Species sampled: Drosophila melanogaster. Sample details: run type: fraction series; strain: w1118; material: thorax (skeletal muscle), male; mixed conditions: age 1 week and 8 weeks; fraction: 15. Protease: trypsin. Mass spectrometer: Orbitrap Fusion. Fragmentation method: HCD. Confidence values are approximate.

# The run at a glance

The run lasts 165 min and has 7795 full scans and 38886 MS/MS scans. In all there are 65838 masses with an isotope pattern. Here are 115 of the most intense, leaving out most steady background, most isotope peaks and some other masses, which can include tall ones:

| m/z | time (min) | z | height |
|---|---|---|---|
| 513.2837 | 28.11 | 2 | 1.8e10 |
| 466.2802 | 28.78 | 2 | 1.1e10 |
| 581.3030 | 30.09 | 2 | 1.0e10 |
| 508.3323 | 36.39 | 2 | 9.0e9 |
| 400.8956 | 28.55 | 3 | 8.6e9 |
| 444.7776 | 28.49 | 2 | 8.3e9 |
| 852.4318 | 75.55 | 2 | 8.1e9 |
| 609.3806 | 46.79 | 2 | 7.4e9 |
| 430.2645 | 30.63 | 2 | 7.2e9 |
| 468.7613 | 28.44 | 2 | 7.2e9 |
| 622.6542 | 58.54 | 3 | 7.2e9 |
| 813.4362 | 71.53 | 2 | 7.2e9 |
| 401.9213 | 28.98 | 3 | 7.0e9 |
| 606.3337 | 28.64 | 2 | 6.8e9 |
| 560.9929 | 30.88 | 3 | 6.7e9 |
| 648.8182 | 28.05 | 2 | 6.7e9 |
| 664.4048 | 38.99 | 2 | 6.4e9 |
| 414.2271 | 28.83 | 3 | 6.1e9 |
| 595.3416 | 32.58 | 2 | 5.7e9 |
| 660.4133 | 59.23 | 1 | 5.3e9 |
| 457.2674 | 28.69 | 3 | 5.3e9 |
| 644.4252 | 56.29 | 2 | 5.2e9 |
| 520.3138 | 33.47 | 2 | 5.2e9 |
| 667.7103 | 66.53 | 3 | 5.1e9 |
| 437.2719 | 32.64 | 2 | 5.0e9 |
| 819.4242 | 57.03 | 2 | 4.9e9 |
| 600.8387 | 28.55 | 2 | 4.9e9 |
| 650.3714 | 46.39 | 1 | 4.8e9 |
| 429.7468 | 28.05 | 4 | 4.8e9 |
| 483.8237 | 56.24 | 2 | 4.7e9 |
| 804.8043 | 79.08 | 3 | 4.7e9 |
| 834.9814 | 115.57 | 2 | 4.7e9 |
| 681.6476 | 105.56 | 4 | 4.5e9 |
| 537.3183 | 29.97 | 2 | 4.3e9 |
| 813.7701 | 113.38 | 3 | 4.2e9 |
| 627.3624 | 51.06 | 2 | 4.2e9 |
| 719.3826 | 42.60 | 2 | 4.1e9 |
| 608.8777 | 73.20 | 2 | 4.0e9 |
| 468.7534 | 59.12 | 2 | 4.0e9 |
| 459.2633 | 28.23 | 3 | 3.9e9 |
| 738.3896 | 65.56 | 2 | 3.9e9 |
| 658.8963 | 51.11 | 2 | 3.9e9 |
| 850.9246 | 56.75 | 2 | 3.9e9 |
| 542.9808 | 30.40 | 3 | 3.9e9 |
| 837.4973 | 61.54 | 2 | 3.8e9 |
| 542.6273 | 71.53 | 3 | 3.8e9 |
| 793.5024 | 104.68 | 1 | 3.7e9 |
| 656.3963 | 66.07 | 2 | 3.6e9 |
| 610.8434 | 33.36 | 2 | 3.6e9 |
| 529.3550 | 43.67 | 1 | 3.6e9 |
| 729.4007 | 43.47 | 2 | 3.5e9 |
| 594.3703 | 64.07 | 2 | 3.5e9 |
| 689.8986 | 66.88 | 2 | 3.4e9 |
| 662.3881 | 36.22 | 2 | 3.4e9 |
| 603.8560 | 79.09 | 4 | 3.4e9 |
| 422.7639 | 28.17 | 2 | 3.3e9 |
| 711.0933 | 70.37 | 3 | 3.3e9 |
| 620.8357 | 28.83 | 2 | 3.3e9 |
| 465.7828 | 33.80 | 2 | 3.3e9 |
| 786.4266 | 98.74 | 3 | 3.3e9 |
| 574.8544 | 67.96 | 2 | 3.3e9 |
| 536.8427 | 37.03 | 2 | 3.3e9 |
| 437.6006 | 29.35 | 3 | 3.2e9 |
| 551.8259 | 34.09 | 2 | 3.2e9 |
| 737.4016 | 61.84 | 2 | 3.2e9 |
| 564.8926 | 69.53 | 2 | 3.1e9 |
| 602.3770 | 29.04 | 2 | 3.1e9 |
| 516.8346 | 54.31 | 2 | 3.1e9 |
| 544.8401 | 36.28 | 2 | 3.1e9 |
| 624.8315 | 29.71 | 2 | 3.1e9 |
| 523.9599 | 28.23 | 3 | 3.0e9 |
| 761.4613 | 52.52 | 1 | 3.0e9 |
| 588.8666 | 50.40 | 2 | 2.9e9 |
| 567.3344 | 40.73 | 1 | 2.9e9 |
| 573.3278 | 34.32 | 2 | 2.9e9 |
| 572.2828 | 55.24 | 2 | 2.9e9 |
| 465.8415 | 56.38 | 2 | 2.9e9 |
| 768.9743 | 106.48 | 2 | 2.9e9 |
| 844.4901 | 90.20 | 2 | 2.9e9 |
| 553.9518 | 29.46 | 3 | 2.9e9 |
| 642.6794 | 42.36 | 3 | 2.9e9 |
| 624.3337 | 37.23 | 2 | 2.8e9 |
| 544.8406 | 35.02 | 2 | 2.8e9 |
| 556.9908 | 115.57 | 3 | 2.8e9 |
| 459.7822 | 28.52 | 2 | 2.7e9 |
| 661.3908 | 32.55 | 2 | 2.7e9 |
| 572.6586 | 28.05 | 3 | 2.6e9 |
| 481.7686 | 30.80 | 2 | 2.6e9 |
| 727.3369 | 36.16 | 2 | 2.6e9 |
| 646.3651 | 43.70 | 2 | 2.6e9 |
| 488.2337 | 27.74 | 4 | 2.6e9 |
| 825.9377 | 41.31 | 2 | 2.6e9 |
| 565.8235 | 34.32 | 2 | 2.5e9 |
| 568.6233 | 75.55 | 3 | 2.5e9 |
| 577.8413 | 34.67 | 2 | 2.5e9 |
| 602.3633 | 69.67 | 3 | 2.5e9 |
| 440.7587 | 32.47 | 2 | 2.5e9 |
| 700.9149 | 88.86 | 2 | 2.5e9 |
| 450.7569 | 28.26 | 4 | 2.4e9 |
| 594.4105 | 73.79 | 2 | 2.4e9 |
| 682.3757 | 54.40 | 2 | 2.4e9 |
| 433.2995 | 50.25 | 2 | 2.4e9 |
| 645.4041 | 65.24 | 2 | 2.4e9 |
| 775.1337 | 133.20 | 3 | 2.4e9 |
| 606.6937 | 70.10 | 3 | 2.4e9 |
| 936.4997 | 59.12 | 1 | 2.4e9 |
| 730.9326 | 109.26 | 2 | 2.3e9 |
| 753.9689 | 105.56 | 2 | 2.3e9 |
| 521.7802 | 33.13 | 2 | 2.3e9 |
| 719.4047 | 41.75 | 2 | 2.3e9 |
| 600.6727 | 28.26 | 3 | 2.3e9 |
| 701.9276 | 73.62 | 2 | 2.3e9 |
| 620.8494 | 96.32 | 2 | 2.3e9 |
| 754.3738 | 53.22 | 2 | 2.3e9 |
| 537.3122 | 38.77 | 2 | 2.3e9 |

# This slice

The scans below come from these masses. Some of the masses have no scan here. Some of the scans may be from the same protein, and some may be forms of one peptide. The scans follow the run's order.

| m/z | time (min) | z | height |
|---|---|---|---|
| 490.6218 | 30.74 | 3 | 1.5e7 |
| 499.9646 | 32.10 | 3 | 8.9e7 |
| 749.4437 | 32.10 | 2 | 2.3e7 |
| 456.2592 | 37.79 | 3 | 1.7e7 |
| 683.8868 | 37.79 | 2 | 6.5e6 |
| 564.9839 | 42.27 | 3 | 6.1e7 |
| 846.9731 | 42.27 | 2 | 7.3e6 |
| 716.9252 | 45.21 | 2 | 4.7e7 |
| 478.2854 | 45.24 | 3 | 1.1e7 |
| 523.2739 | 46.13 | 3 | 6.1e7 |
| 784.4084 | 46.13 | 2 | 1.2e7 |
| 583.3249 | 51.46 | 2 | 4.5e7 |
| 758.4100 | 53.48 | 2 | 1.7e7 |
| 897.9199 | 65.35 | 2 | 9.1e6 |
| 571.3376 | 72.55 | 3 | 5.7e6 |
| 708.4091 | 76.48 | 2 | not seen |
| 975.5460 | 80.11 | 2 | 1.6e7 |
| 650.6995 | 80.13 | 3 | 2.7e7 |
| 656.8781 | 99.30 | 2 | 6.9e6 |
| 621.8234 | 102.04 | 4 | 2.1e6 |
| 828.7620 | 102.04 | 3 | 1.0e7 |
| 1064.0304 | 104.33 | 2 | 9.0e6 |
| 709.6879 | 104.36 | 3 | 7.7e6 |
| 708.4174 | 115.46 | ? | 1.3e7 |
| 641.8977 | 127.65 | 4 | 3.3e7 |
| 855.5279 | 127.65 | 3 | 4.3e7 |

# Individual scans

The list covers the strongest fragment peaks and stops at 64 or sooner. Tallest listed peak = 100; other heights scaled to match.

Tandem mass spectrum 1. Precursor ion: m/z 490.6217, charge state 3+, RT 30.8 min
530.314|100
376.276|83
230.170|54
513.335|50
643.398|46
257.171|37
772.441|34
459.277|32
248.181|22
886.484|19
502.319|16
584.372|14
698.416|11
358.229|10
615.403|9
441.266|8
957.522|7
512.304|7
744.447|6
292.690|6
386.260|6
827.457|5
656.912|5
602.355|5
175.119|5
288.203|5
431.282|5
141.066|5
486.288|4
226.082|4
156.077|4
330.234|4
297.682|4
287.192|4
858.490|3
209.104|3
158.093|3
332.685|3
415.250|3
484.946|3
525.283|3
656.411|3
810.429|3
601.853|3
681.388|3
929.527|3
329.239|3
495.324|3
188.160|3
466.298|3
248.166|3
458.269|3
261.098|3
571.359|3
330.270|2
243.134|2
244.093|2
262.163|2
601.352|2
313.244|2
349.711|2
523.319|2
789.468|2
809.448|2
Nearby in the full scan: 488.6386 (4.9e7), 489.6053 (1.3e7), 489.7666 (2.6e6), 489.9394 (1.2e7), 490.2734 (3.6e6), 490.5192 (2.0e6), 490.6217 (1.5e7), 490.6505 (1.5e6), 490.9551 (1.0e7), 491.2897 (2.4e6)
Assignments: y1+ +K(+229.16) 376.276, y2+ +H 513.335, y2++ 257.171, y3+ +A 584.372, y3++ 292.690, y4+ +N 698.416, y4++ 349.711, y5+ +E 827.457, b1+ +(+229.16)-G 287.192, b2+ +A 358.229, b3+ +T 459.277, b4+ +A 530.314, b5+ +L 643.398, b6+ +E 772.441, b7+ +N 886.484, b8+ +A 957.522, y2-H2O+ 495.324, y4-NH3+ 681.388, y5-H2O+ 809.448, y5-NH3+ 810.429, b3-H2O+ 441.266, b4-H2O+ 512.304, a2+ 330.234, a3+ 431.282, a4+ 502.319, a5+ 615.403, a6+ 744.447, a7+ 858.490, a8+ 929.527, prec-NH3+++ 484.946, internal AH 209.104, internal EN-H2O 226.082, internal LE 243.134, internal EN 244.093, intact tag 230.170
What it could be:
1. (+229.16)-GATALENAHK(+229.16) [very strong, 99%]

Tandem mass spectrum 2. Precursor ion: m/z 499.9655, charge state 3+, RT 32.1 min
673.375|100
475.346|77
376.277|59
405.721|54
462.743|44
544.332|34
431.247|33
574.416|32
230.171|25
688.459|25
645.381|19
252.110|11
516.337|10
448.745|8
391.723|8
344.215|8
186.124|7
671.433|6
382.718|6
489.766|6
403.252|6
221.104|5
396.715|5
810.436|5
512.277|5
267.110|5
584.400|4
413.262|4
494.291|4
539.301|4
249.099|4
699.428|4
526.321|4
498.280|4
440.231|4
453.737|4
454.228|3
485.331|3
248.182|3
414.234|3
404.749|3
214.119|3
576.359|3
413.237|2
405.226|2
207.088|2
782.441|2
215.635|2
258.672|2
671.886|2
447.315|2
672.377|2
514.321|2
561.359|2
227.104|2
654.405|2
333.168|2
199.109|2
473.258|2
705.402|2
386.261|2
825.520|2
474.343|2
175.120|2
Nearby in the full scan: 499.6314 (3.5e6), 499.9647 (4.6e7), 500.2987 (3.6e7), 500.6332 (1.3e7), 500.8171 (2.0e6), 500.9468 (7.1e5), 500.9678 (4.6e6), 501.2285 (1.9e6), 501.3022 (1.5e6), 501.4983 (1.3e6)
Assignments: y1+ +K(+229.16) 376.277, y2+ +V 475.346, y3+ +V 574.416, y4+ +N 688.459, y5+ +H 825.520, y5++ 413.262, b1+ +(+229.16)-N 344.215, b2+ +S 431.247, b3+ +L 544.332, b4+ +E 673.375, b5+ +H 810.436, b5++ 405.721, b6++ +N 462.743, b7++ +V 512.277, y4-NH3+ 671.433, y5-NH3++ 404.749, b2-H2O+ 413.237, b3-H2O+ 526.321, b5-H2O++ 396.715, b6-H2O++ 453.737, b6-NH3++ 454.228, a2+ 403.252, a3+ 516.337, a4+ 645.381, a5+ 782.441, prec-NH3+++ 494.291, internal NV-CO 186.124, internal NV 214.119, internal EH-H2O 249.099, internal HN 252.110, internal EH 267.110, intact tag 230.171
What it could be:
1. (+229.16)-NSLEHNVVK(+229.16) [very strong, 99%]

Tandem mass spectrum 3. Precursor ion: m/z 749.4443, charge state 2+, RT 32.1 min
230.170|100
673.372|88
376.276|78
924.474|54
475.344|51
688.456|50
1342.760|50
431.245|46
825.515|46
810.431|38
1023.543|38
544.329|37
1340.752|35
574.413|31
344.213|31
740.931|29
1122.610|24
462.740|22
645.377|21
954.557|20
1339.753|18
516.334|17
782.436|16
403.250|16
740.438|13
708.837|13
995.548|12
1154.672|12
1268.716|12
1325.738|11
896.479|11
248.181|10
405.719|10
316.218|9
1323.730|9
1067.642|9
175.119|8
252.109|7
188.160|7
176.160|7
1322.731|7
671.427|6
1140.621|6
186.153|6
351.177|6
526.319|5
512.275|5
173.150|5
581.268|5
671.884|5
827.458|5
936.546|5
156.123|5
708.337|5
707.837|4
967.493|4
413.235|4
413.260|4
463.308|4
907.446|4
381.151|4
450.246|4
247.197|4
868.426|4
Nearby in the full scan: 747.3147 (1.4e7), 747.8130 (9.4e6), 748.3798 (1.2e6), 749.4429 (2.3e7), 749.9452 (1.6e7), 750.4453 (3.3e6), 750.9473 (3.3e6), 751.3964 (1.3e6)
The same neutral mass as scan 2, at another charge and at about the same time. Recurring here: that scan's b6++, b7++, y1+, y2+, y3+, y4+, y5+ and y5++.
Assignments: y1+ +K(+229.16) 376.276, y2+ +V 475.344, y3+ +V 574.413, y4+ +N 688.456, y5+ +H 825.515, y5++ 413.260, y6+ +E 954.557, y7+ +L 1067.642, y8+ +S 1154.672, b1+ +(+229.16)-N 344.213, b2+ +S 431.245, b3+ +L 544.329, b4+ +E 673.372, b5+ +H 810.431, b5++ 405.719, b6+ +N 924.474, b6++ 462.740, b7+ +V 1023.543, b7++ 512.275, b8+ +V 1122.610, y4-NH3+ 671.427, y6-H2O+ 936.546, b2-H2O+ 413.235, b3-H2O+ 526.319, b6-NH3+ 907.446, a1+ 316.218, a2+ 403.250, a3+ 516.334, a4+ 645.377, a5+ 782.436, a6+ 896.479, a7+ 995.548, prec-H2O++ 740.438, prec-NH3++ 740.931, internal HN 252.109, internal HNV 351.177, internal EHN 381.151, internal HNVV 450.246, intact tag 230.170
What it could be:
1. (+229.16)-NSLEHNVVK(+229.16) [very strong, 99%]

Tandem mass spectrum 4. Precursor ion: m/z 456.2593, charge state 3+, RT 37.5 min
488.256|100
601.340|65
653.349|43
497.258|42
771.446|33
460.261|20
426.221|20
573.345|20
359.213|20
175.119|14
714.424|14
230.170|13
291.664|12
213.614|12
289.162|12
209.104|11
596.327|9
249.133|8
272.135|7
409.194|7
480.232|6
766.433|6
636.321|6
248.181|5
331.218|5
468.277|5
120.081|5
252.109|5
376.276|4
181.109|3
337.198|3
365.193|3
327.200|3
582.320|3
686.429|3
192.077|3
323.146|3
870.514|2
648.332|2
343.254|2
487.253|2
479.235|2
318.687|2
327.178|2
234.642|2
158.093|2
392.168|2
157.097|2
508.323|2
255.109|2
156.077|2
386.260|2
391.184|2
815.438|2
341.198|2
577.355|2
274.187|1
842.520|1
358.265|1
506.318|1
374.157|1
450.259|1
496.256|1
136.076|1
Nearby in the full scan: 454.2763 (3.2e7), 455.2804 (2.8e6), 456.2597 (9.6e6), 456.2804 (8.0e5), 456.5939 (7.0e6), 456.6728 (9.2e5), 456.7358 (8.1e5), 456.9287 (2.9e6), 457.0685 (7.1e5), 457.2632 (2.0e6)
Assignments: y1+ +R 175.119, y2+ +N 289.162, y3+ +H 426.221, y3++ 213.614, y4+ +A 497.258, y4++ 249.133, y5+ +V 596.327, y6+ +G 653.349, y6++ 327.178, y7+ +L 766.433, b1+ +(+229.16)-E 359.213, b2+ +E 488.256, b3+ +L 601.340, b4+ +L 714.424, b5+ +G 771.446, b6+ +V 870.514, y1-NH3+ 158.093, y2-NH3+ 272.135, y3-NH3+ 409.194, y4-NH3+ 480.232, y6-NH3+ 636.321, a1+ 331.218, a2+ 460.261, a3+ 573.345, a4+ 686.429, a6+ 842.520, prec-H2O+++ 450.259, internal GV 157.097, internal AH-CO 181.109, internal AH 209.104, internal HN 252.109, internal AHN 323.146, internal GVAH 365.193, intact tag 230.170
What it could be:
1. (+229.16)-EELLGVAHNR [very strong, 99%]

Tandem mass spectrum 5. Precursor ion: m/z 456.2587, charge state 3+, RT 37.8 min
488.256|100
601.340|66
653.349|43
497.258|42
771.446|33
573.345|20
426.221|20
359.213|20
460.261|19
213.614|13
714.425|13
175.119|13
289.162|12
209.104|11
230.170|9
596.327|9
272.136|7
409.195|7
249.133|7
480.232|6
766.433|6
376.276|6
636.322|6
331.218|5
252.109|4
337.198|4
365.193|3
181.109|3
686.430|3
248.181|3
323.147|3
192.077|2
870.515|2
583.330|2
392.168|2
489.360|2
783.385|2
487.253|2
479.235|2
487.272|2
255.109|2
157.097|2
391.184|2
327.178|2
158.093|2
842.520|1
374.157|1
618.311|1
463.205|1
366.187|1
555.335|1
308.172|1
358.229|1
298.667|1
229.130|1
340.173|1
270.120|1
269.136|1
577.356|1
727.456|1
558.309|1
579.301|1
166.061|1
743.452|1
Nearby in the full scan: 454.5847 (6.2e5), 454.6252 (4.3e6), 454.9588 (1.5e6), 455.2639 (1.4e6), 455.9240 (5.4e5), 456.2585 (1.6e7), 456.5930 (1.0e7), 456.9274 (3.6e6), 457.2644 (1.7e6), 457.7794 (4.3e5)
Same precursor as scan 4 and at about the same time. The peaks in common include that scan's y3+, y3++, y4+, y4++, y5+, y6+, y6++ and y7+.
Assignments: y1+ +R 175.119, y2+ +N 289.162, y3+ +H 426.221, y3++ 213.614, y4+ +A 497.258, y4++ 249.133, y5+ +V 596.327, y5++ 298.667, y6+ +G 653.349, y6++ 327.178, y7+ +L 766.433, b1+ +(+229.16)-E 359.213, b2+ +E 488.256, b3+ +L 601.340, b4+ +L 714.425, b5+ +G 771.446, b6+ +V 870.515, y1-NH3+ 158.093, y2-NH3+ 272.136, y3-NH3+ 409.195, y4-NH3+ 480.232, y5-NH3+ 579.301, y6-NH3+ 636.322, b3-H2O+ 583.330, a1+ 331.218, a2+ 460.261, a3+ 573.345, a4+ 686.430, a5+ 743.452, a6+ 842.520, internal GV 157.097, internal AH-CO 181.109, internal AH 209.104, internal HN 252.109, internal VAH 308.172, internal AHN 323.147, internal GVAH 365.193, intact tag 230.170
What it could be:
1. (+229.16)-EELLGVAHNR [very strong, 99%]

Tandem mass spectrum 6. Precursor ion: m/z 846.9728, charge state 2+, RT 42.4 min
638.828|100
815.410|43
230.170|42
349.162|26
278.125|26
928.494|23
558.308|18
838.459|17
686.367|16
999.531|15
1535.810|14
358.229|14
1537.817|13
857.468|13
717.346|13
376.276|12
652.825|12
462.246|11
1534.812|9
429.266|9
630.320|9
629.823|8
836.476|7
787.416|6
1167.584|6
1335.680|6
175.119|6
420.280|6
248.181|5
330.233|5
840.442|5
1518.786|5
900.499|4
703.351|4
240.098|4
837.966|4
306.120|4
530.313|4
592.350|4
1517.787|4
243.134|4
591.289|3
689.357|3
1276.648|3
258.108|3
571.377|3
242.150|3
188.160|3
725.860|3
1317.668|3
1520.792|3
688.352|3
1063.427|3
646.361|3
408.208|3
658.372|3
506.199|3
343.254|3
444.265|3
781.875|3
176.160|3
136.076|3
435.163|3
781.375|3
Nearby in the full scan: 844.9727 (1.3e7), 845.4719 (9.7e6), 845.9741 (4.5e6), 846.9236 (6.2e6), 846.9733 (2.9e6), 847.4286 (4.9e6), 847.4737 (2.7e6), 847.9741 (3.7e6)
Assignments: y1+ +K(+229.16) 376.276, y3+ +SE 592.350, y5+ +LM 836.476, b1+ +(+229.16)-I 343.254, b5+ 857.468, b9+ 1317.668, b5-NH3+ 840.442, prec-H2O++ 837.966, prec-NH3++ 838.459, intact tag 230.170
What it could be:
1. (+229.16)-INREDLMSEK(+229.16) [strong, 90%]

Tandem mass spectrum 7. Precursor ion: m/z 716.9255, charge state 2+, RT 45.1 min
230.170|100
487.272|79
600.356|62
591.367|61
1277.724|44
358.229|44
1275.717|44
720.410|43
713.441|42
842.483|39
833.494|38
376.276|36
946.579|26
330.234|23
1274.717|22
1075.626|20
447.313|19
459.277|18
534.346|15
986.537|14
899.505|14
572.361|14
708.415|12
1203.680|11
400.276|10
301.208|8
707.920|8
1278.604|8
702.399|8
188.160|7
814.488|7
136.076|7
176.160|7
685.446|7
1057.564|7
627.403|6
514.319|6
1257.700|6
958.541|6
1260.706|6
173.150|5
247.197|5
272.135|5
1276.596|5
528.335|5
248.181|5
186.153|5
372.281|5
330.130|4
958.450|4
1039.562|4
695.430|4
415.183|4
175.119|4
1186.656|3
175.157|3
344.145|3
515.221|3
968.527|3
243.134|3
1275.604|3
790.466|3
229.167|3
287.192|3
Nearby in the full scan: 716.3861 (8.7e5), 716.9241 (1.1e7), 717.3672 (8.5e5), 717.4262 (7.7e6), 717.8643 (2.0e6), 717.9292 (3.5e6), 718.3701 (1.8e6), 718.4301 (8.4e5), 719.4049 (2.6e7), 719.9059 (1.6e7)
Assignments: y1+ +K(+229.16) 376.276, y2+ +A 447.313, y3+ +S 534.346, y4+ +G 591.367, y5+ +E 720.410, y6+ +L 833.494, y7+ +L 946.579, y8+ +E 1075.626, b1+ +(+229.16)-Q 358.229, b2+ +E 487.272, b3+ +L 600.356, b4+ +L 713.441, b5+ +E 842.483, b6+ +G 899.505, b7+ +S 986.537, b8+ +A 1057.564, y5-H2O+ 702.399, b4-H2O+ 695.430, b7-H2O+ 968.527, b8-H2O+ 1039.562, a1+ 330.234, a2+ 459.277, a3+ 572.361, a4+ 685.446, a5+ 814.488, a7+ 958.541, prec-H2O++ 707.920, prec-NH3++ 708.415, internal EL 243.134, intact tag 230.170
What it could be:
1. (+229.16)-QELLEGSAK(+229.16) [very strong, 99%]

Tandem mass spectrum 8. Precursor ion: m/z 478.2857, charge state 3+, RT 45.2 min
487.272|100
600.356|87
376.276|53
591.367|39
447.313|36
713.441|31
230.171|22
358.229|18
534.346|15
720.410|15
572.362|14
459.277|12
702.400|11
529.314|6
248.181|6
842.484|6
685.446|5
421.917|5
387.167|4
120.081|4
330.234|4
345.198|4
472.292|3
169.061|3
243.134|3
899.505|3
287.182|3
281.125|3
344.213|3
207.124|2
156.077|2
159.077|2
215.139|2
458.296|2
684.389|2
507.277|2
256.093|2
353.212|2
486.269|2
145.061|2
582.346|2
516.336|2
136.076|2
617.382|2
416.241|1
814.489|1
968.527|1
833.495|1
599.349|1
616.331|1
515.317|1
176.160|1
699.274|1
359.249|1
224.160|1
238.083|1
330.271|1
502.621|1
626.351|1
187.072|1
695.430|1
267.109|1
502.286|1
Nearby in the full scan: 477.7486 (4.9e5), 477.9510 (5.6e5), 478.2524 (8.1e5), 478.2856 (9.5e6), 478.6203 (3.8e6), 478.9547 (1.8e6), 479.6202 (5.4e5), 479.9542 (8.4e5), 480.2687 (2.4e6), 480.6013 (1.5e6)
The same neutral mass as scan 7, in a different charge state and at about the same time. Recurring here: scan 7's b5+, b6+, y1+, y2+, y3+, y4+, y5+ and y6+.
Assignments: y1+ +K(+229.16) 376.276, y2+ +A 447.313, y2++ 224.160, y3+ +S 534.346, y4+ +G 591.367, y5+ +E 720.410, y6+ +L 833.495, b1+ +(+229.16)-Q 358.229, b2+ +E 487.272, b3+ +L 600.356, b4+ +L 713.441, b5+ +E 842.484, b6+ +G 899.505, y1-NH3+ 359.249, y3-H2O+ 516.336, y4-H2O++ 287.182, y5-H2O+ 702.400, y8-H2O++ 529.314, b3-H2O+ 582.346, b4-H2O+ 695.430, b7-H2O+ 968.527, a1+ 330.234, a2+ 459.277, a3+ 572.362, a4+ 685.446, a5+ 814.489, internal GS 145.061, internal SA 159.077, internal EG-H2O 169.061, internal EG 187.072, internal EL-CO 215.139, internal EL 243.134, intact tag 230.171
What it could be:
1. (+229.16)-QELLEGSAK(+229.16) [very strong, 99%]

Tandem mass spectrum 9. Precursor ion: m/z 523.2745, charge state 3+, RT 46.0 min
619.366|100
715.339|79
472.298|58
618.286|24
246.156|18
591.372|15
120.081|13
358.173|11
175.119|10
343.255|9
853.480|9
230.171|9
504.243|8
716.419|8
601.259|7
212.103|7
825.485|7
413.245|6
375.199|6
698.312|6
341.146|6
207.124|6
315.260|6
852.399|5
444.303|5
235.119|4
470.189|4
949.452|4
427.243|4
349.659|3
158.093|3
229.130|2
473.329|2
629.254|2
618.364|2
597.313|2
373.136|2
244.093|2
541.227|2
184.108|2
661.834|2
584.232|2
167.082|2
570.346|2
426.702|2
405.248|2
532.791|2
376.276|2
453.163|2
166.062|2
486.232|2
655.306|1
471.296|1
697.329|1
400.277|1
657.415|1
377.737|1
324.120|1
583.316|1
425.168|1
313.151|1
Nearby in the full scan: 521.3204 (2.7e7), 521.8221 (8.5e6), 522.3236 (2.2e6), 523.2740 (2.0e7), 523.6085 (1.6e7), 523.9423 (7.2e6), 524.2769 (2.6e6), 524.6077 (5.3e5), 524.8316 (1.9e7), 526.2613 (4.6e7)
Assignments: y1+ +R 175.119, y2+ +A 246.156, y3+ +E 375.199, y4+ +E 504.243, y5+ +N 618.286, y6+ +P 715.339, y6++ 358.173, y7+ +H 852.399, y7++ 426.702, y8+ +P 949.452, b1+ +(+229.16)-I 343.255, b2+ +E 472.298, b3+ +F 619.366, b4+ +P 716.419, b5+ +H 853.480, b5++ 427.243, b7++ +PN 532.791, b8++ +E 597.313, b9++ +E 661.834, y1-NH3+ 158.093, y2-NH3+ 229.130, y4-H2O+ 486.232, y5-NH3+ 601.259, y6-H2O+ 697.329, y6-NH3+ 698.312, y6-NH3++ 349.659, a1+ 315.260, a2+ 444.303, a3+ 591.372, a5+ 825.485, internal PN-CO 184.108, internal PH-CO 207.124, internal PN 212.103, internal PH 235.119, internal NE 244.093, internal PNE 341.146, internal NEE 373.136, internal PNEE 470.189, internal PNEEA 541.227, immonium F 120.081, intact tag 230.171
What it could be:
1. (+229.16)-IEFPHPNEEAR [very strong, 99%]

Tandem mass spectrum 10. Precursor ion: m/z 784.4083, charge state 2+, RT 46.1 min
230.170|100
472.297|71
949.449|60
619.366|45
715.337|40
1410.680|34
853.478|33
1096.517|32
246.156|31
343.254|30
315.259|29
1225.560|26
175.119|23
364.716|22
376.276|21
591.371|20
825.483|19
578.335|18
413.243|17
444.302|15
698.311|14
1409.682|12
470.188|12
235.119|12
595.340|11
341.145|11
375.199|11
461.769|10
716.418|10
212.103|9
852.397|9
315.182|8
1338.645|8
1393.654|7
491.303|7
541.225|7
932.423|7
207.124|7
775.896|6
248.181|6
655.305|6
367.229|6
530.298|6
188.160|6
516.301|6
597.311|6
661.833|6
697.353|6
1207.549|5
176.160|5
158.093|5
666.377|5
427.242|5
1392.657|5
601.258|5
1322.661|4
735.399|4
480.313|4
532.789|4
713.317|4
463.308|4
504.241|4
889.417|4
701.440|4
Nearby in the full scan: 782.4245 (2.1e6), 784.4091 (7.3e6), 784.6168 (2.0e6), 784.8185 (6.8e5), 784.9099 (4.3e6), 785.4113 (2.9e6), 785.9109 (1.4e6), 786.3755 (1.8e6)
The same neutral mass as scan 9, in a different charge state and at about the same time. Recurring here: that scan's b9++, y1+, y2+, y3+, y4+, y6+, y7+ and y8+.
Assignments: y1+ +R 175.119, y2+ +A 246.156, y3+ +E 375.199, y4+ +E 504.241, y6+ +PN 715.337, y7+ +H 852.397, y8+ +P 949.449, y9+ +F 1096.517, y10+ +E 1225.560, b1+ +(+229.16)-I 343.254, b2+ +E 472.297, b3+ +F 619.366, b4+ +P 716.418, b5+ +H 853.478, b5++ 427.242, b7++ +PN 532.789, b8++ +E 597.311, b9+ +E 1322.661, b9++ 661.833, b10++ +A 697.353, y1-NH3+ 158.093, y5-NH3+ 601.258, y6-NH3+ 698.311, y8-NH3+ 932.423, y10-H2O+ 1207.549, a1+ 315.259, a2+ 444.302, a3+ 591.371, a5+ 825.483, prec-NH3++ 775.896, internal PH-CO 207.124, internal PN 212.103, internal PH 235.119, internal PNE 341.145, internal PNEE 470.188, internal PNEEA 541.225, intact tag 230.170
What it could be:
1. (+229.16)-IEFPHPNEEAR [very strong, 99%]

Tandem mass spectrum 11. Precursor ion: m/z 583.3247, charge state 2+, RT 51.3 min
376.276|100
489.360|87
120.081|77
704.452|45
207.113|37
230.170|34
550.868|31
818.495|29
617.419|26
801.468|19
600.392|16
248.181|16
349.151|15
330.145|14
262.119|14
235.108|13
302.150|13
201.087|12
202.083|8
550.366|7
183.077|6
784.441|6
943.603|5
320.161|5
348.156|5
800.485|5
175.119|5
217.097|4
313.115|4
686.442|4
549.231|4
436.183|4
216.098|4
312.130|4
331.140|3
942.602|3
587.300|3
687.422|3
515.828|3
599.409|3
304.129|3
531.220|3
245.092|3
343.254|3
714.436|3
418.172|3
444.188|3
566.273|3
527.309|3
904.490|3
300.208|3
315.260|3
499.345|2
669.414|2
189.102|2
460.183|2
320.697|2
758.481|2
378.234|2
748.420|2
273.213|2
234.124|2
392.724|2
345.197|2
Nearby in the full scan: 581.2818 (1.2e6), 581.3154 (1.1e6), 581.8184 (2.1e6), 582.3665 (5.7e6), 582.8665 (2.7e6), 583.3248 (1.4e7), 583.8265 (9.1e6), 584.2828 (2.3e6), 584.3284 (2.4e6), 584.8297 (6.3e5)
Assignments: y1+ +K(+229.16) 376.276, y2+ +L 489.360, y3+ +Q 617.419, y4+ +S 704.452, y5+ +N 818.495, b2+ +(+42.01)-AS 201.087, b3+ +F 348.156, b5+ +NS 549.231, y3-H2O+ 599.409, y3-NH3+ 600.392, y4-H2O+ 686.442, y4-NH3+ 687.422, y5-H2O+ 800.485, y5-NH3+ 801.468, b2-H2O+ 183.077, b3-H2O+ 330.145, b4-H2O+ 444.188, b5-H2O+ 531.220, a3+ 320.161, internal NS 202.083, internal SF-CO 207.113, internal SQ 216.098, internal SF-H2O 217.097, internal FN-CO 234.124, internal SF 235.108, internal FN 262.119, internal SFN-H2O 331.140, internal SFN 349.151, internal SFNS 436.183, immonium F 120.081, intact tag 230.170
What it could be:
1. (+42.01)-ASFNSQLK(+229.16) [very strong, 99%]

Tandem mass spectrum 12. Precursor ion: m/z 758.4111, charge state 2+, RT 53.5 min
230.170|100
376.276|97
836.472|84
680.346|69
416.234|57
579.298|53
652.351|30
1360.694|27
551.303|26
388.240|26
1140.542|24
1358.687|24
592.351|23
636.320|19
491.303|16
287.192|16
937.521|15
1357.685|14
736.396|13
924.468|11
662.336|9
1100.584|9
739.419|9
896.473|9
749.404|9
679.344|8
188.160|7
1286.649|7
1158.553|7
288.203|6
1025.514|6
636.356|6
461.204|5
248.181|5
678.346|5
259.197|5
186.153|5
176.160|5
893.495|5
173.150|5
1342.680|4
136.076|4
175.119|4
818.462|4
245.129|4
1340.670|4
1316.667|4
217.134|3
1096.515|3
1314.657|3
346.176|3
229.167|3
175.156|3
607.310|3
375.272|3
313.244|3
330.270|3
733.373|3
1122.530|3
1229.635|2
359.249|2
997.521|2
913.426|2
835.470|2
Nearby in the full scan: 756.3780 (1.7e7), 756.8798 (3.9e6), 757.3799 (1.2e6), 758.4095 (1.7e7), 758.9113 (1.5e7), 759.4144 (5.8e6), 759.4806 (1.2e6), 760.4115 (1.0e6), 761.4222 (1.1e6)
Assignments: y1+ +K(+229.16) 376.276, y2+ +D 491.303, y3+ +T 592.351, y4+ +F 739.419, y5+ +P 836.472, y6+ +T 937.521, y7+ +Y 1100.584, y8+ +E 1229.635, b1+ +(+229.16)-G 287.192, b2+ +E 416.234, b3+ +Y 579.298, b4+ +T 680.346, b6+ +PF 924.468, b7+ +T 1025.514, b8+ +D 1140.542, y1-NH3+ 359.249, y5-H2O+ 818.462, b4-H2O+ 662.336, b8-H2O+ 1122.530, a1+ 259.197, a2+ 388.240, a3+ 551.303, a4+ 652.351, a6+ 896.473, a7+ 997.521, prec-H2O++ 749.404, internal PF-CO 217.134, internal PF 245.129, internal TPF 346.176, internal PFTD 461.204, immonium Y 136.076, intact tag 230.170
What it could be:
1. (+229.16)-GEYTPFTDK(+229.16) [very strong, 99%]

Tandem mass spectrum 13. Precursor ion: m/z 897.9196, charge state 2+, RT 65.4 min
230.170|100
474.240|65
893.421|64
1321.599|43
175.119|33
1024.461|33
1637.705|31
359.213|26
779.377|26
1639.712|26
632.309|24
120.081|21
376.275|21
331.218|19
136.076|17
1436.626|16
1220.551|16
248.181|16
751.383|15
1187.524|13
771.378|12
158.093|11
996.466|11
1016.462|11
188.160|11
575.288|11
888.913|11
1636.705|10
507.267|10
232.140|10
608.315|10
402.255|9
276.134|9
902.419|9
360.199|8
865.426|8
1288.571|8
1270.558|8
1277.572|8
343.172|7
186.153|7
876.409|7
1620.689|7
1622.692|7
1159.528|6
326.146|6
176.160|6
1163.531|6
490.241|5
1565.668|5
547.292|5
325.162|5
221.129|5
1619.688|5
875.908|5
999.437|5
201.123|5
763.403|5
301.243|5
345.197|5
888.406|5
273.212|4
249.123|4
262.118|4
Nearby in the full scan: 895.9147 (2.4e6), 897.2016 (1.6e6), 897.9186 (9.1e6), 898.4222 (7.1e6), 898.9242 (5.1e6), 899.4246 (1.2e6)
Assignments: y1+ +R 175.119, y2+ +G 232.140, y3+ +Q 360.199, y4+ +F 507.267, y5+ +T 608.315, y6+ +Y 771.378, y7+ +M 902.419, y8+ +N 1016.462, y9+ +F 1163.531, y10+ +G 1220.551, y11+ +T 1321.599, y12+ +D 1436.626, b1+ +(+229.16)-E 359.213, b2+ +D 474.240, b3+ +T 575.288, b4+ +G 632.309, b5+ +F 779.377, b6+ +N 893.421, b7+ +M 1024.461, b8+ +Y 1187.524, b9+ +T 1288.571, y1-NH3+ 158.093, y3-NH3+ 343.172, y4-NH3+ 490.241, y8-NH3+ 999.437, b9-H2O+ 1270.558, a1+ 331.218, a3+ 547.292, a5+ 751.383, a6+ 865.426, a7+ 996.466, a8+ 1159.528, prec-H2O++ 888.913, internal TF-CO 221.129, internal TF 249.123, internal FN 262.118, internal FQ 276.134, immonium F 120.081, immonium Y 136.076, intact tag 230.170
What it could be:
1. (+229.16)-EDTGFNMYTFQGR [very strong, 99%]

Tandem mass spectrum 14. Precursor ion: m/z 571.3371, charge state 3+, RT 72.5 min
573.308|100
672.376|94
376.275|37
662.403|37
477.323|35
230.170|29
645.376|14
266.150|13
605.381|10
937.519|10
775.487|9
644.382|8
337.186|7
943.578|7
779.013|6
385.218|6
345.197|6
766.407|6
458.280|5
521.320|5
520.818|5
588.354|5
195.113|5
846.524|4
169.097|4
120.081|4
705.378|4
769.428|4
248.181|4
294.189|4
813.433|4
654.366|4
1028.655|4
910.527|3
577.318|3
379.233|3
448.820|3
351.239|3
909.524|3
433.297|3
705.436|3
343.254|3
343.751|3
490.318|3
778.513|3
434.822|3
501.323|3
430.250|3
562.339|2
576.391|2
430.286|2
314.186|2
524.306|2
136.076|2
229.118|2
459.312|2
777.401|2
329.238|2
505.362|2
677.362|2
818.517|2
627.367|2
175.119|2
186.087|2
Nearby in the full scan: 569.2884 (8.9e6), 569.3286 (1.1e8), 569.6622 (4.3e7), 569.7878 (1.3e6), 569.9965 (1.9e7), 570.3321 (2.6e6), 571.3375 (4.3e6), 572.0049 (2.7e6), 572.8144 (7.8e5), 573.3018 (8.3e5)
Assignments: y1+ +K(+229.16) 376.275, y2+ +T 477.323, y3+ +Q 605.381, y4+ +G 662.403, y5+ +L 775.487, y6+ +A 846.524, y7+ +P 943.578, y8++ +P 520.818, b1+ +(+229.16)-D 345.197, b2+ +L 458.280, b3+ +D 573.308, b4+ +V 672.376, b5+ +P 769.428, b7+ +PA 937.519, y2-H2O+ 459.312, y3-NH3+ 588.354, y3-H2O++ 294.189, y4-NH3+ 645.376, b4-H2O+ 654.366, a2+ 430.286, a4+ 644.382, a7+ 909.524, internal PA 169.097, internal GQ 186.087, internal PP 195.113, internal LD 229.118, internal PPA 266.150, internal PPAL 379.233, intact tag 230.170, y8++ iso1 521.320, a7+ iso1 910.527
What it could be:
1. (+229.16)-DLDVPPALGQTK(+229.16) [very strong, 99%]

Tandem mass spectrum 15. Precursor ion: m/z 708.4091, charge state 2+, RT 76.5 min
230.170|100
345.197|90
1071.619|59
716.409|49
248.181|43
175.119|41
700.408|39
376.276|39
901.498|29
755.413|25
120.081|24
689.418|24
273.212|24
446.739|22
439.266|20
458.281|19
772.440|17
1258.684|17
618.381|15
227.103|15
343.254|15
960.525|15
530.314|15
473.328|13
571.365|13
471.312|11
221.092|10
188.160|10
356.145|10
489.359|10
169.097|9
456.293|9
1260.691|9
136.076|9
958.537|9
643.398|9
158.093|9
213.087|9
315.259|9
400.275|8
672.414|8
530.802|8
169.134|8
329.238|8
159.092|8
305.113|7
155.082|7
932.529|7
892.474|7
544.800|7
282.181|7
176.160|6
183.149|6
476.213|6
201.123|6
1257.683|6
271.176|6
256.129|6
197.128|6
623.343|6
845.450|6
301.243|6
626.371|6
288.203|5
Assignments: y1+ +R 175.119, y2+ +L 288.203, y4+ +PA 456.293, y6+ +PY 716.409, y7+ +E 845.450, y8+ +L 958.537, y9+ +L 1071.619, b1+ +(+229.16)-D 345.197, b2+ +L 458.281, b3+ +L 571.365, b4+ +E 700.408, b6+ +PY 960.525, y1-NH3+ 158.093, y2-NH3+ 271.176, y4-NH3+ 439.266, a4+ 672.414, a6+ 932.529, internal PAL 282.181, immonium Y 136.076, intact tag 230.170
What it could be:
1. (+229.16)-DLLEPYPALR [very strong, 99%]

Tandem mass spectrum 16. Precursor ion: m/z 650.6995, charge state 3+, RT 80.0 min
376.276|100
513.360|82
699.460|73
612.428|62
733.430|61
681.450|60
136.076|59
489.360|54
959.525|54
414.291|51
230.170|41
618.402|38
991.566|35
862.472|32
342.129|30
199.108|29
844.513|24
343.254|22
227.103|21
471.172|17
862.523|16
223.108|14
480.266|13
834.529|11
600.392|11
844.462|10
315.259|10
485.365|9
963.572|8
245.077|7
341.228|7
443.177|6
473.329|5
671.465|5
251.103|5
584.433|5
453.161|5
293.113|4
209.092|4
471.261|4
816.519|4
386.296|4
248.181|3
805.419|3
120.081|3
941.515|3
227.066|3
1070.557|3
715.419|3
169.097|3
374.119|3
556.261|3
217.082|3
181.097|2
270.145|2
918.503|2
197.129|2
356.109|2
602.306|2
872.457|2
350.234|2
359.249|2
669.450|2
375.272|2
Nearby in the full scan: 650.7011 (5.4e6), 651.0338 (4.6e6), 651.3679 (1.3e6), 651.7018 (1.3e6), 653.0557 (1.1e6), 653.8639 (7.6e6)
Assignments: y1+ +K(+229.16) 376.276, y2+ +I 489.360, y3+ +E 618.402, y4+ +D 733.430, y5+ +E 862.472, y6+ +P 959.525, y6++ 480.266, b1+ +(+229.16)-I 343.254, b2+ +A 414.291, b3+ +V 513.360, b4+ +V 612.428, b5+ +S 699.460, b6+ +Y 862.523, b7+ +E 991.566, y1-NH3+ 359.249, y3-H2O+ 600.392, y4-H2O+ 715.419, y5-H2O+ 844.462, y6-H2O+ 941.515, y6-H2O++ 471.261, y7-H2O+ 1070.557, b5-H2O+ 681.450, b6-H2O+ 844.513, a1+ 315.259, a2+ 386.296, a3+ 485.365, a4+ 584.433, a5+ 671.465, a6+ 834.529, a7+ 963.572, internal EP-CO 199.108, internal EP-H2O 209.092, internal ED-CO 217.082, internal SY-CO 223.108, internal ED-H2O 227.066, internal EP 227.103, internal ED 245.077, internal SY 251.103, internal YE 293.113, internal PED 342.129, internal EDE-H2O 356.109, internal EDE 374.119, internal EPED 471.172, immonium Y 136.076, intact tag 230.170
What it could be:
1. (+229.16)-IAVVSYEPEDEIK(+229.16) [very strong, 99%]

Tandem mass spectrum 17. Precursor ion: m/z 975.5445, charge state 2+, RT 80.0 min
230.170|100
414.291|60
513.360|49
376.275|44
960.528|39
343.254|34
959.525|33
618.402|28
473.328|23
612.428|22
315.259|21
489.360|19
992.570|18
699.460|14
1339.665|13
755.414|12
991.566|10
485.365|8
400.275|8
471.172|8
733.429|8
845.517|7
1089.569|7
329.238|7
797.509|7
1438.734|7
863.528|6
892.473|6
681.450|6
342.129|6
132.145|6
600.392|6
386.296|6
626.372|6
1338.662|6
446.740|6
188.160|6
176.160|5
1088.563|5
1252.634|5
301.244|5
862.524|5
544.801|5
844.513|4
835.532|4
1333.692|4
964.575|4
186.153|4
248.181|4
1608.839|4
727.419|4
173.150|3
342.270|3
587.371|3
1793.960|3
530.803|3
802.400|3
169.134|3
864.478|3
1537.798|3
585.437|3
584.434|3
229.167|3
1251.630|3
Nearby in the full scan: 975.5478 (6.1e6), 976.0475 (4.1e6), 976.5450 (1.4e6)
The same neutral mass as scan 16, at another charge and at about the same time. The peaks in common include scan 16's b5+, b6+, b7+, y1+, y2+, y3+, y4+ and y6+.
Assignments: y1+ +K(+229.16) 376.275, y2+ +I 489.360, y3+ +E 618.402, y4+ +D 733.429, y6+ +PE 959.525, y7+ +E 1088.563, y8+ +Y 1251.630, y9+ +S 1338.662, b1+ +(+229.16)-I 343.254, b2+ +A 414.291, b3+ +V 513.360, b4+ +V 612.428, b5+ +S 699.460, b6+ +Y 862.524, b7+ +E 991.566, y3-H2O+ 600.392, b5-H2O+ 681.450, b6-H2O+ 844.513, a1+ 315.259, a2+ 386.296, a3+ 485.365, a4+ 584.434, internal PED 342.129, internal EPED 471.172, intact tag 230.170, y6+ iso1 960.528
What it could be:
1. (+229.16)-IAVVSYEPEDEIK(+229.16) [very strong, 99%]

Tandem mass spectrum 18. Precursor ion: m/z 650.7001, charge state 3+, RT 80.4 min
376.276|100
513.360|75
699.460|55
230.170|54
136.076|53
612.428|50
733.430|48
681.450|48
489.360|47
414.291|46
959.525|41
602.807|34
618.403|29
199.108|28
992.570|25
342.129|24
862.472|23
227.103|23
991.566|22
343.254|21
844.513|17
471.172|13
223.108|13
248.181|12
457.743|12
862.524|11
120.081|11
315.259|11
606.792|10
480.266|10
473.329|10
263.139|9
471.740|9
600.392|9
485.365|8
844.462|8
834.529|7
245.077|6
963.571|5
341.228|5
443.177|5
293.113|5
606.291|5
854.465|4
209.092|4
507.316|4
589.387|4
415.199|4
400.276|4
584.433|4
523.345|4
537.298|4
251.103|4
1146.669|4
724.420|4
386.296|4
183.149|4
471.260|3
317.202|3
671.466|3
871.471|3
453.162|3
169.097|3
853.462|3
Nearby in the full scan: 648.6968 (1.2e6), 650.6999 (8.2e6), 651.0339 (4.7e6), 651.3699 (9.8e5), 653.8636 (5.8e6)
Same precursor as scan 16 and at about the same time. Shared peaks include that scan's b7+, y1+, y2+, y3+, y4+, y5+, y6+ and y6++.
Assignments: y1+ +K(+229.16) 376.276, y2+ +I 489.360, y3+ +E 618.403, y4+ +D 733.430, y5+ +E 862.472, y6+ +P 959.525, y6++ 480.266, b1+ +(+229.16)-I 343.254, b2+ +A 414.291, b3+ +V 513.360, b4+ +V 612.428, b5+ +S 699.460, b6+ +Y 862.524, b7+ +E 991.566, y3-H2O+ 600.392, y5-H2O+ 844.462, y6-H2O++ 471.260, b5-H2O+ 681.450, b6-H2O+ 844.513, a1+ 315.259, a2+ 386.296, a3+ 485.365, a4+ 584.433, a5+ 671.466, a6+ 834.529, a7+ 963.571, internal EP-CO 199.108, internal EP-H2O 209.092, internal SY-CO 223.108, internal EP 227.103, internal ED 245.077, internal SY 251.103, internal YE 293.113, internal PED 342.129, internal EPED 471.172, immonium Y 136.076, intact tag 230.170, b7+ iso1 992.570
What it could be:
1. (+229.16)-IAVVSYEPEDEIK(+229.16) [very strong, 99%]

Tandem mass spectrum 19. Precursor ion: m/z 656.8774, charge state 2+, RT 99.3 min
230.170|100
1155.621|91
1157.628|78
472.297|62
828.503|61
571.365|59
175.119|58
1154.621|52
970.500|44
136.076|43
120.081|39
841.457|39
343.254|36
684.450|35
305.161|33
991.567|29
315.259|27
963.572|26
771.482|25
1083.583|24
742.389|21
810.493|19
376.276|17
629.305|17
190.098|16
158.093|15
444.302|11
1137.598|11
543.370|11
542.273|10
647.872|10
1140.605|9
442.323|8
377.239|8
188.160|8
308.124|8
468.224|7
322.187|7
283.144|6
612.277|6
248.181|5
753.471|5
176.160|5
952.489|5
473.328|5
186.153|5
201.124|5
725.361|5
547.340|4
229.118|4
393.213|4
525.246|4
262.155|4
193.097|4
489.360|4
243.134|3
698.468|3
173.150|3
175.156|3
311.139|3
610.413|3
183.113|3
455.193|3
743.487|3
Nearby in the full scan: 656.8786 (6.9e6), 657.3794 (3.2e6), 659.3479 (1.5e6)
Assignments: y1+ +R 175.119, y2+ +F 322.187, y4+ +GY 542.273, y5+ +S 629.305, y6+ +L 742.389, y7+ +V 841.457, y8+ +E 970.500, b1+ +(+229.16)-L 343.254, b2+ +E 472.297, b3+ +V 571.365, b4+ +L 684.450, b5+ +S 771.482, b6+ +G 828.503, b7+ +Y 991.567, y1-NH3+ 158.093, y2-NH3+ 305.161, y3-NH3+ 468.224, y4-NH3+ 525.246, y5-NH3+ 612.277, y6-NH3+ 725.361, y8-H2O+ 952.489, b5-H2O+ 753.471, b6-H2O+ 810.493, a1+ 315.259, a2+ 444.302, a3+ 543.370, a5+ 743.487, a7+ 963.572, prec-H2O++ 647.872, internal LS-H2O 183.113, internal LS 201.124, internal EV 229.118, internal YF-CO 283.144, internal SGY 308.124, internal YF 311.139, internal SGYF 455.193, immonium F 120.081, immonium Y 136.076, intact tag 230.170
What it could be:
1. (+229.16)-LEVLSGYFR [very strong, 99%]

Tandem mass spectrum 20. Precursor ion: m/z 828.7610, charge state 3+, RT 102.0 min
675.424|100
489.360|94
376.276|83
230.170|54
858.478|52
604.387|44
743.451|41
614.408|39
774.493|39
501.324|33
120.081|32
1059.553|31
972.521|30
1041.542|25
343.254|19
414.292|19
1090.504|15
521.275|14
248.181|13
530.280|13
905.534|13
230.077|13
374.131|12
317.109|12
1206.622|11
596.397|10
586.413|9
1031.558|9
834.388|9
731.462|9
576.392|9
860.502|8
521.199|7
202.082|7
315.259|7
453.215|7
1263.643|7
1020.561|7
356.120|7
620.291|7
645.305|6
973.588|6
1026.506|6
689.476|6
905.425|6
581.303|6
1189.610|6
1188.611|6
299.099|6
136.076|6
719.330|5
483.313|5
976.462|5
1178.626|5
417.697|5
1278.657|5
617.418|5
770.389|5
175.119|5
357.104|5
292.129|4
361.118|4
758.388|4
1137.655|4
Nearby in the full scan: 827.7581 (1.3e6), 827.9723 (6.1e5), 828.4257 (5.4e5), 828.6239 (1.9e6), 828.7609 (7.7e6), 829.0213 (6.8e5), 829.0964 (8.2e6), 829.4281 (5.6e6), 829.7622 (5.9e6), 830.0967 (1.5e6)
Assignments: y1+ +K(+229.16) 376.276, y2+ +L 489.360, y3+ +D 604.387, y4+ +A 675.424, y5+ +V 774.493, y6+ +M 905.534, y7+ +D 1020.561, y10+ +GSN 1278.657, b1+ +(+229.16)-L 343.254, b2+ +A 414.292, b3+ +S 501.324, b4+ +I 614.408, b5+ +E 743.451, b6+ +D 858.478, b7+ +N 972.521, b8+ +S 1059.553, b9+ +F 1206.622, b10+ +G 1263.643, b3-H2O+ 483.313, b4-H2O+ 596.397, b8-H2O+ 1041.542, b9-H2O+ 1188.611, a1+ 315.259, a4+ 586.413, a8+ 1031.558, a9+ 1178.626, internal NS 202.082, internal DN 230.077, internal SFG 292.129, internal DNS-H2O 299.099, internal DNS 317.109, internal NDM 361.118, internal GSND 374.131, immonium F 120.081, intact tag 230.170, b9-H2O+ iso1 1189.610
What it could be:
1. (+229.16)-LASIEDNSFGSNDMVADLK(+229.16) [very strong, 99%]

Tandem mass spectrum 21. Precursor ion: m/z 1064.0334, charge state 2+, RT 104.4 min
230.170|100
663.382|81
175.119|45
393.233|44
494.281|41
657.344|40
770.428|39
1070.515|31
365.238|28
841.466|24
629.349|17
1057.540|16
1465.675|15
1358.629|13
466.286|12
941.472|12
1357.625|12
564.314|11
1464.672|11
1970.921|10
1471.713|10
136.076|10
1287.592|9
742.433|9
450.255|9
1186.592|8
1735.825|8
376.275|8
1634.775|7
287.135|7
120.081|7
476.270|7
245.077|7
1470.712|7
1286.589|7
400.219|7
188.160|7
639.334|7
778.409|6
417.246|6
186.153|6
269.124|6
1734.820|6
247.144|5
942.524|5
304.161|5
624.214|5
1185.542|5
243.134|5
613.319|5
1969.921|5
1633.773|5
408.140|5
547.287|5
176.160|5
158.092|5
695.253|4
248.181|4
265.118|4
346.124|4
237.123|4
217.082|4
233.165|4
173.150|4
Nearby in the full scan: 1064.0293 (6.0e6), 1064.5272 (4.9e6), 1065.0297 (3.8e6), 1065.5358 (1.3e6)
Assignments: y1+ +R 175.119, y2+ +E 304.161, y3+ +L 417.246, y4+ +F 564.314, y5+ +V 663.382, y6+ +D 778.409, y7+ +Y 941.472, y8+ +E 1070.515, y9+ +D 1185.542, y10+ +T 1286.589, y11+ +A 1357.625, y12+ +L 1470.712, y13+ +Y 1633.773, y14+ +T 1734.820, b1+ +(+229.16)-Y 393.233, b2+ +T 494.281, b3+ +Y 657.344, b4+ +L 770.428, b5+ +A 841.466, b7+ +TD 1057.540, b8+ +E 1186.592, b10+ +YD 1464.672, y1-NH3+ 158.092, y2-NH3+ 287.135, y3-NH3+ 400.219, y4-NH3+ 547.287, b2-H2O+ 476.270, b3-H2O+ 639.334, a1+ 365.238, a2+ 466.286, a3+ 629.349, a4+ 742.433, internal TD 217.082, internal TY-CO 237.123, internal LE 243.134, internal DE 245.077, internal VF 247.144, internal TY 265.118, internal TDE 346.124, internal DEY 408.140, immonium F 120.081, immonium Y 136.076, intact tag 230.170, y10+ iso1 1287.592, y11+ iso1 1358.629, b10+ iso1 1465.675, y12+ iso1 1471.713, y13+ iso1 1634.775, y14+ iso1 1735.825
What it could be:
1. (+229.16)-YTYLATDEYDVFLER [very strong, 99%]

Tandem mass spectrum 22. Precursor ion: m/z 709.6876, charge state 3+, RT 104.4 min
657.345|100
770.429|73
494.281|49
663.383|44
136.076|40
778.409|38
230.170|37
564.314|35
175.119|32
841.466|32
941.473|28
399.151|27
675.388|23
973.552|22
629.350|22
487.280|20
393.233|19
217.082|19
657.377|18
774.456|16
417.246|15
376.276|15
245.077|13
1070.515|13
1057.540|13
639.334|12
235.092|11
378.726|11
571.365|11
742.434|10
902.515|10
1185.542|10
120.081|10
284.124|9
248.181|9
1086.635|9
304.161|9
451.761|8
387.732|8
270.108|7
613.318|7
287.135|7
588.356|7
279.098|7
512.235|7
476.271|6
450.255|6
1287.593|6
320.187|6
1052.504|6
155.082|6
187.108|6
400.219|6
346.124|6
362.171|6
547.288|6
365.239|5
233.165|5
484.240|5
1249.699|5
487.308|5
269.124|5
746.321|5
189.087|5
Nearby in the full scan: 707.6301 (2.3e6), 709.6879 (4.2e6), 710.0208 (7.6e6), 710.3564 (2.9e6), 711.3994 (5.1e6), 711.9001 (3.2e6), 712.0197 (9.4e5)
The same neutral mass as scan 21, in a different charge state and at about the same time. The peaks in common include scan 21's y2+, y3+, y4+, y5+, y6+, y7+, y8+ and y9+.
Assignments: y1+ +R 175.119, y2+ +E 304.161, y3+ +L 417.246, y4+ +F 564.314, y5+ +V 663.383, y6+ +D 778.409, y7+ +Y 941.473, y8+ +E 1070.515, y9+ +D 1185.542, b1+ +(+229.16)-Y 393.233, b2+ +T 494.281, b3+ +Y 657.345, b4+ +L 770.429, b5+ +A 841.466, b7+ +TD 1057.540, y2-NH3+ 287.135, y3-NH3+ 400.219, y4-NH3+ 547.288, y8-H2O+ 1052.504, b2-H2O+ 476.271, b3-H2O+ 639.334, a1+ 365.239, a3+ 629.350, a4+ 742.434, internal TD-CO 189.087, internal TD 217.082, internal DE 245.077, internal YD 279.098, internal TDE 346.124, internal DVF 362.171, immonium F 120.081, immonium Y 136.076, intact tag 230.170
What it could be:
1. (+229.16)-YTYLATDEYDVFLER [very strong, 99%]

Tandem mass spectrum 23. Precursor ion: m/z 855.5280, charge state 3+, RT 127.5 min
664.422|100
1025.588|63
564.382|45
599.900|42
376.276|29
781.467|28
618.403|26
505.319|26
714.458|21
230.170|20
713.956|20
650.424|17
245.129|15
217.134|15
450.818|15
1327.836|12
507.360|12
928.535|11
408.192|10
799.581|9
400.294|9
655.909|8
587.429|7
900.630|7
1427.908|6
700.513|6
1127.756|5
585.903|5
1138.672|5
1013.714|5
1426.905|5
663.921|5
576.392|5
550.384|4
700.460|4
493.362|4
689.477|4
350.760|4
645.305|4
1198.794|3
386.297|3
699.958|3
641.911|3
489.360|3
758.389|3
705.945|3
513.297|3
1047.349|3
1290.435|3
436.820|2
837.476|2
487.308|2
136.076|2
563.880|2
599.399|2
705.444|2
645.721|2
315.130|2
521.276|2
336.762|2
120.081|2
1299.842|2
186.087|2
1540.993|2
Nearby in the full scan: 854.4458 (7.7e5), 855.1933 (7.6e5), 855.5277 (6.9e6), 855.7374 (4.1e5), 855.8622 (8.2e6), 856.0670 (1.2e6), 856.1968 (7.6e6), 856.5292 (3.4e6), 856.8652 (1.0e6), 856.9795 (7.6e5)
Assignments: y1+ +K(+229.16) 376.276, y2+ +E 505.319, y3+ +L 618.403, y4+ +Y 781.467, y5+ +F 928.535, y6+ +P 1025.588, y6++ 513.297, y7+ +I 1138.672, b1+ +(+229.16)-K(+229.16) 587.429, b2+ +L 700.513, b2++ 350.760, b3+ +V 799.581, b3++ 400.294, b4+ +T 900.630, b4++ 450.818, b5+ +L 1013.714, b5++ 507.360, b6+ +N 1127.756, b6++ 564.382, b7+ +A 1198.794, b7++ 599.900, b8+ +E 1327.836, b8++ 664.422, b9+ +V 1426.905, b9++ 713.956, y2-H2O+ 487.308, b8-NH3++ 655.909, b9-NH3++ 705.444, a8+ 1299.842, internal NA 186.087, internal PF-CO 217.134, internal PF 245.129, internal NAE 315.130, internal PFY 408.192, internal IPFY 521.276, immonium F 120.081, immonium Y 136.076, intact tag 230.170, b9-NH3++ iso1 705.945, b9++ iso1 714.458, b9+ iso1 1427.908
What it could be:
1. (+229.16)-K(+229.16)LVTLNAEVIPFYLEK(+229.16) [very strong, 99%]

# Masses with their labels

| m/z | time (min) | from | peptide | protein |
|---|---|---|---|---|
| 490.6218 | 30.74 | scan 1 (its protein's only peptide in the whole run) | (+229.16)-GATALENAHK(+229.16) | P-type Cu(+) transporter (Q6IDF6) (rests on one peptide) |
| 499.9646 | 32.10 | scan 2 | (+229.16)-NSLEHNVVK(+229.16) | Myo61F |
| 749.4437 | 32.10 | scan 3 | (+229.16)-NSLEHNVVK(+229.16) | Myo61F |
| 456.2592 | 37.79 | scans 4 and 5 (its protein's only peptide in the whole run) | (+229.16)-EELLGVAHNR | Fit2 (rests on one peptide) |
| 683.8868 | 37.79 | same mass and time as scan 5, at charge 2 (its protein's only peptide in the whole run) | (+229.16)-EELLGVAHNR | Fit2 (rests on one peptide) |
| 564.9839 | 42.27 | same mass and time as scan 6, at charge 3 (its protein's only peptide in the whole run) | (+229.16)-INREDLMSEK(+229.16) | RE73495p (B3DNM5) (rests on one peptide) |
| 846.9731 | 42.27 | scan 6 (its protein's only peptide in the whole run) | (+229.16)-INREDLMSEK(+229.16) | RE73495p (B3DNM5) (rests on one peptide) |
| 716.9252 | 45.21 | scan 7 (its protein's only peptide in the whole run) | (+229.16)-QELLEGSAK(+229.16) | TSG101 (rests on one peptide) |
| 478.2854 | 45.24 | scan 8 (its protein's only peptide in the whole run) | (+229.16)-QELLEGSAK(+229.16) | TSG101 (rests on one peptide) |
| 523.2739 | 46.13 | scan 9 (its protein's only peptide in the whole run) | (+229.16)-IEFPHPNEEAR | Rpt5 (rests on one peptide) |
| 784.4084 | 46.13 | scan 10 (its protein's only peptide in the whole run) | (+229.16)-IEFPHPNEEAR | Rpt5 (rests on one peptide) |
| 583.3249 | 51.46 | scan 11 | (+42.01)-ASFNSQLK(+229.16) | Myo61F |
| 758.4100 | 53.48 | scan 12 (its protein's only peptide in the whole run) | (+229.16)-GEYTPFTDK(+229.16) | Uncharacterized protein, isoform B (Q7KUK9) (rests on one peptide) |
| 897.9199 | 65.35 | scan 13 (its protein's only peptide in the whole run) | (+229.16)-EDTGFNMYTFQGR | eIF3b (rests on one peptide) |
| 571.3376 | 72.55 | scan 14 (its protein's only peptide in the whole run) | (+229.16)-DLDVPPALGQTK(+229.16) | Uncharacterized protein, isoform E (A0A0B4K709) (rests on one peptide) |
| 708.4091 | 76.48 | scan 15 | (+229.16)-DLLEPYPALR | GstS1 |
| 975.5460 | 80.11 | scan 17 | (+229.16)-IAVVSYEPEDEIK(+229.16) | GstS1 |
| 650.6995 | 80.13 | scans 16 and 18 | (+229.16)-IAVVSYEPEDEIK(+229.16) | GstS1 |
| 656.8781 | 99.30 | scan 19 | (+229.16)-LEVLSGYFR | Tango1 |
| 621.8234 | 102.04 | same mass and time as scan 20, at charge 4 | (+229.16)-LASIEDNSFGSNDMVADLK(+229.16) | Tango1 |
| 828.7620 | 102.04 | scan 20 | (+229.16)-LASIEDNSFGSNDMVADLK(+229.16) | Tango1 |
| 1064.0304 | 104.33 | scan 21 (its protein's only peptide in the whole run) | (+229.16)-YTYLATDEYDVFLER | MICU3 (rests on one peptide) |
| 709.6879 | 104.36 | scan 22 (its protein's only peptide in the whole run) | (+229.16)-YTYLATDEYDVFLER | MICU3 (rests on one peptide) |
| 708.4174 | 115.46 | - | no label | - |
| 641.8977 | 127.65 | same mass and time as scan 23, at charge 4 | (+229.16)-K(+229.16)LVTLNAEVIPFYLEK(+229.16) | GstS1 |
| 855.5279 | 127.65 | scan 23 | (+229.16)-K(+229.16)LVTLNAEVIPFYLEK(+229.16) | GstS1 |

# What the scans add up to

- Scans 2, 3 and 11: 2 peptides of Unconventional myosin IC (Myo61F, Q23979). These scans cover residues 2-9 and 998-1006 of its 1035 residues.
- Scans 15, 16, 17, 18 and 23: 3 peptides of Glutathione S-transferase S1 (GstS1, P41043). These scans cover residues 148-160, 163-178 and 216-225 of its 249 residues.
- Scans 19 and 20: 2 peptides of Transport and Golgi organization protein 1 (Tango1, Q9VMA7). These scans cover residues 858-876 and 1135-1143 of its 1430 residues.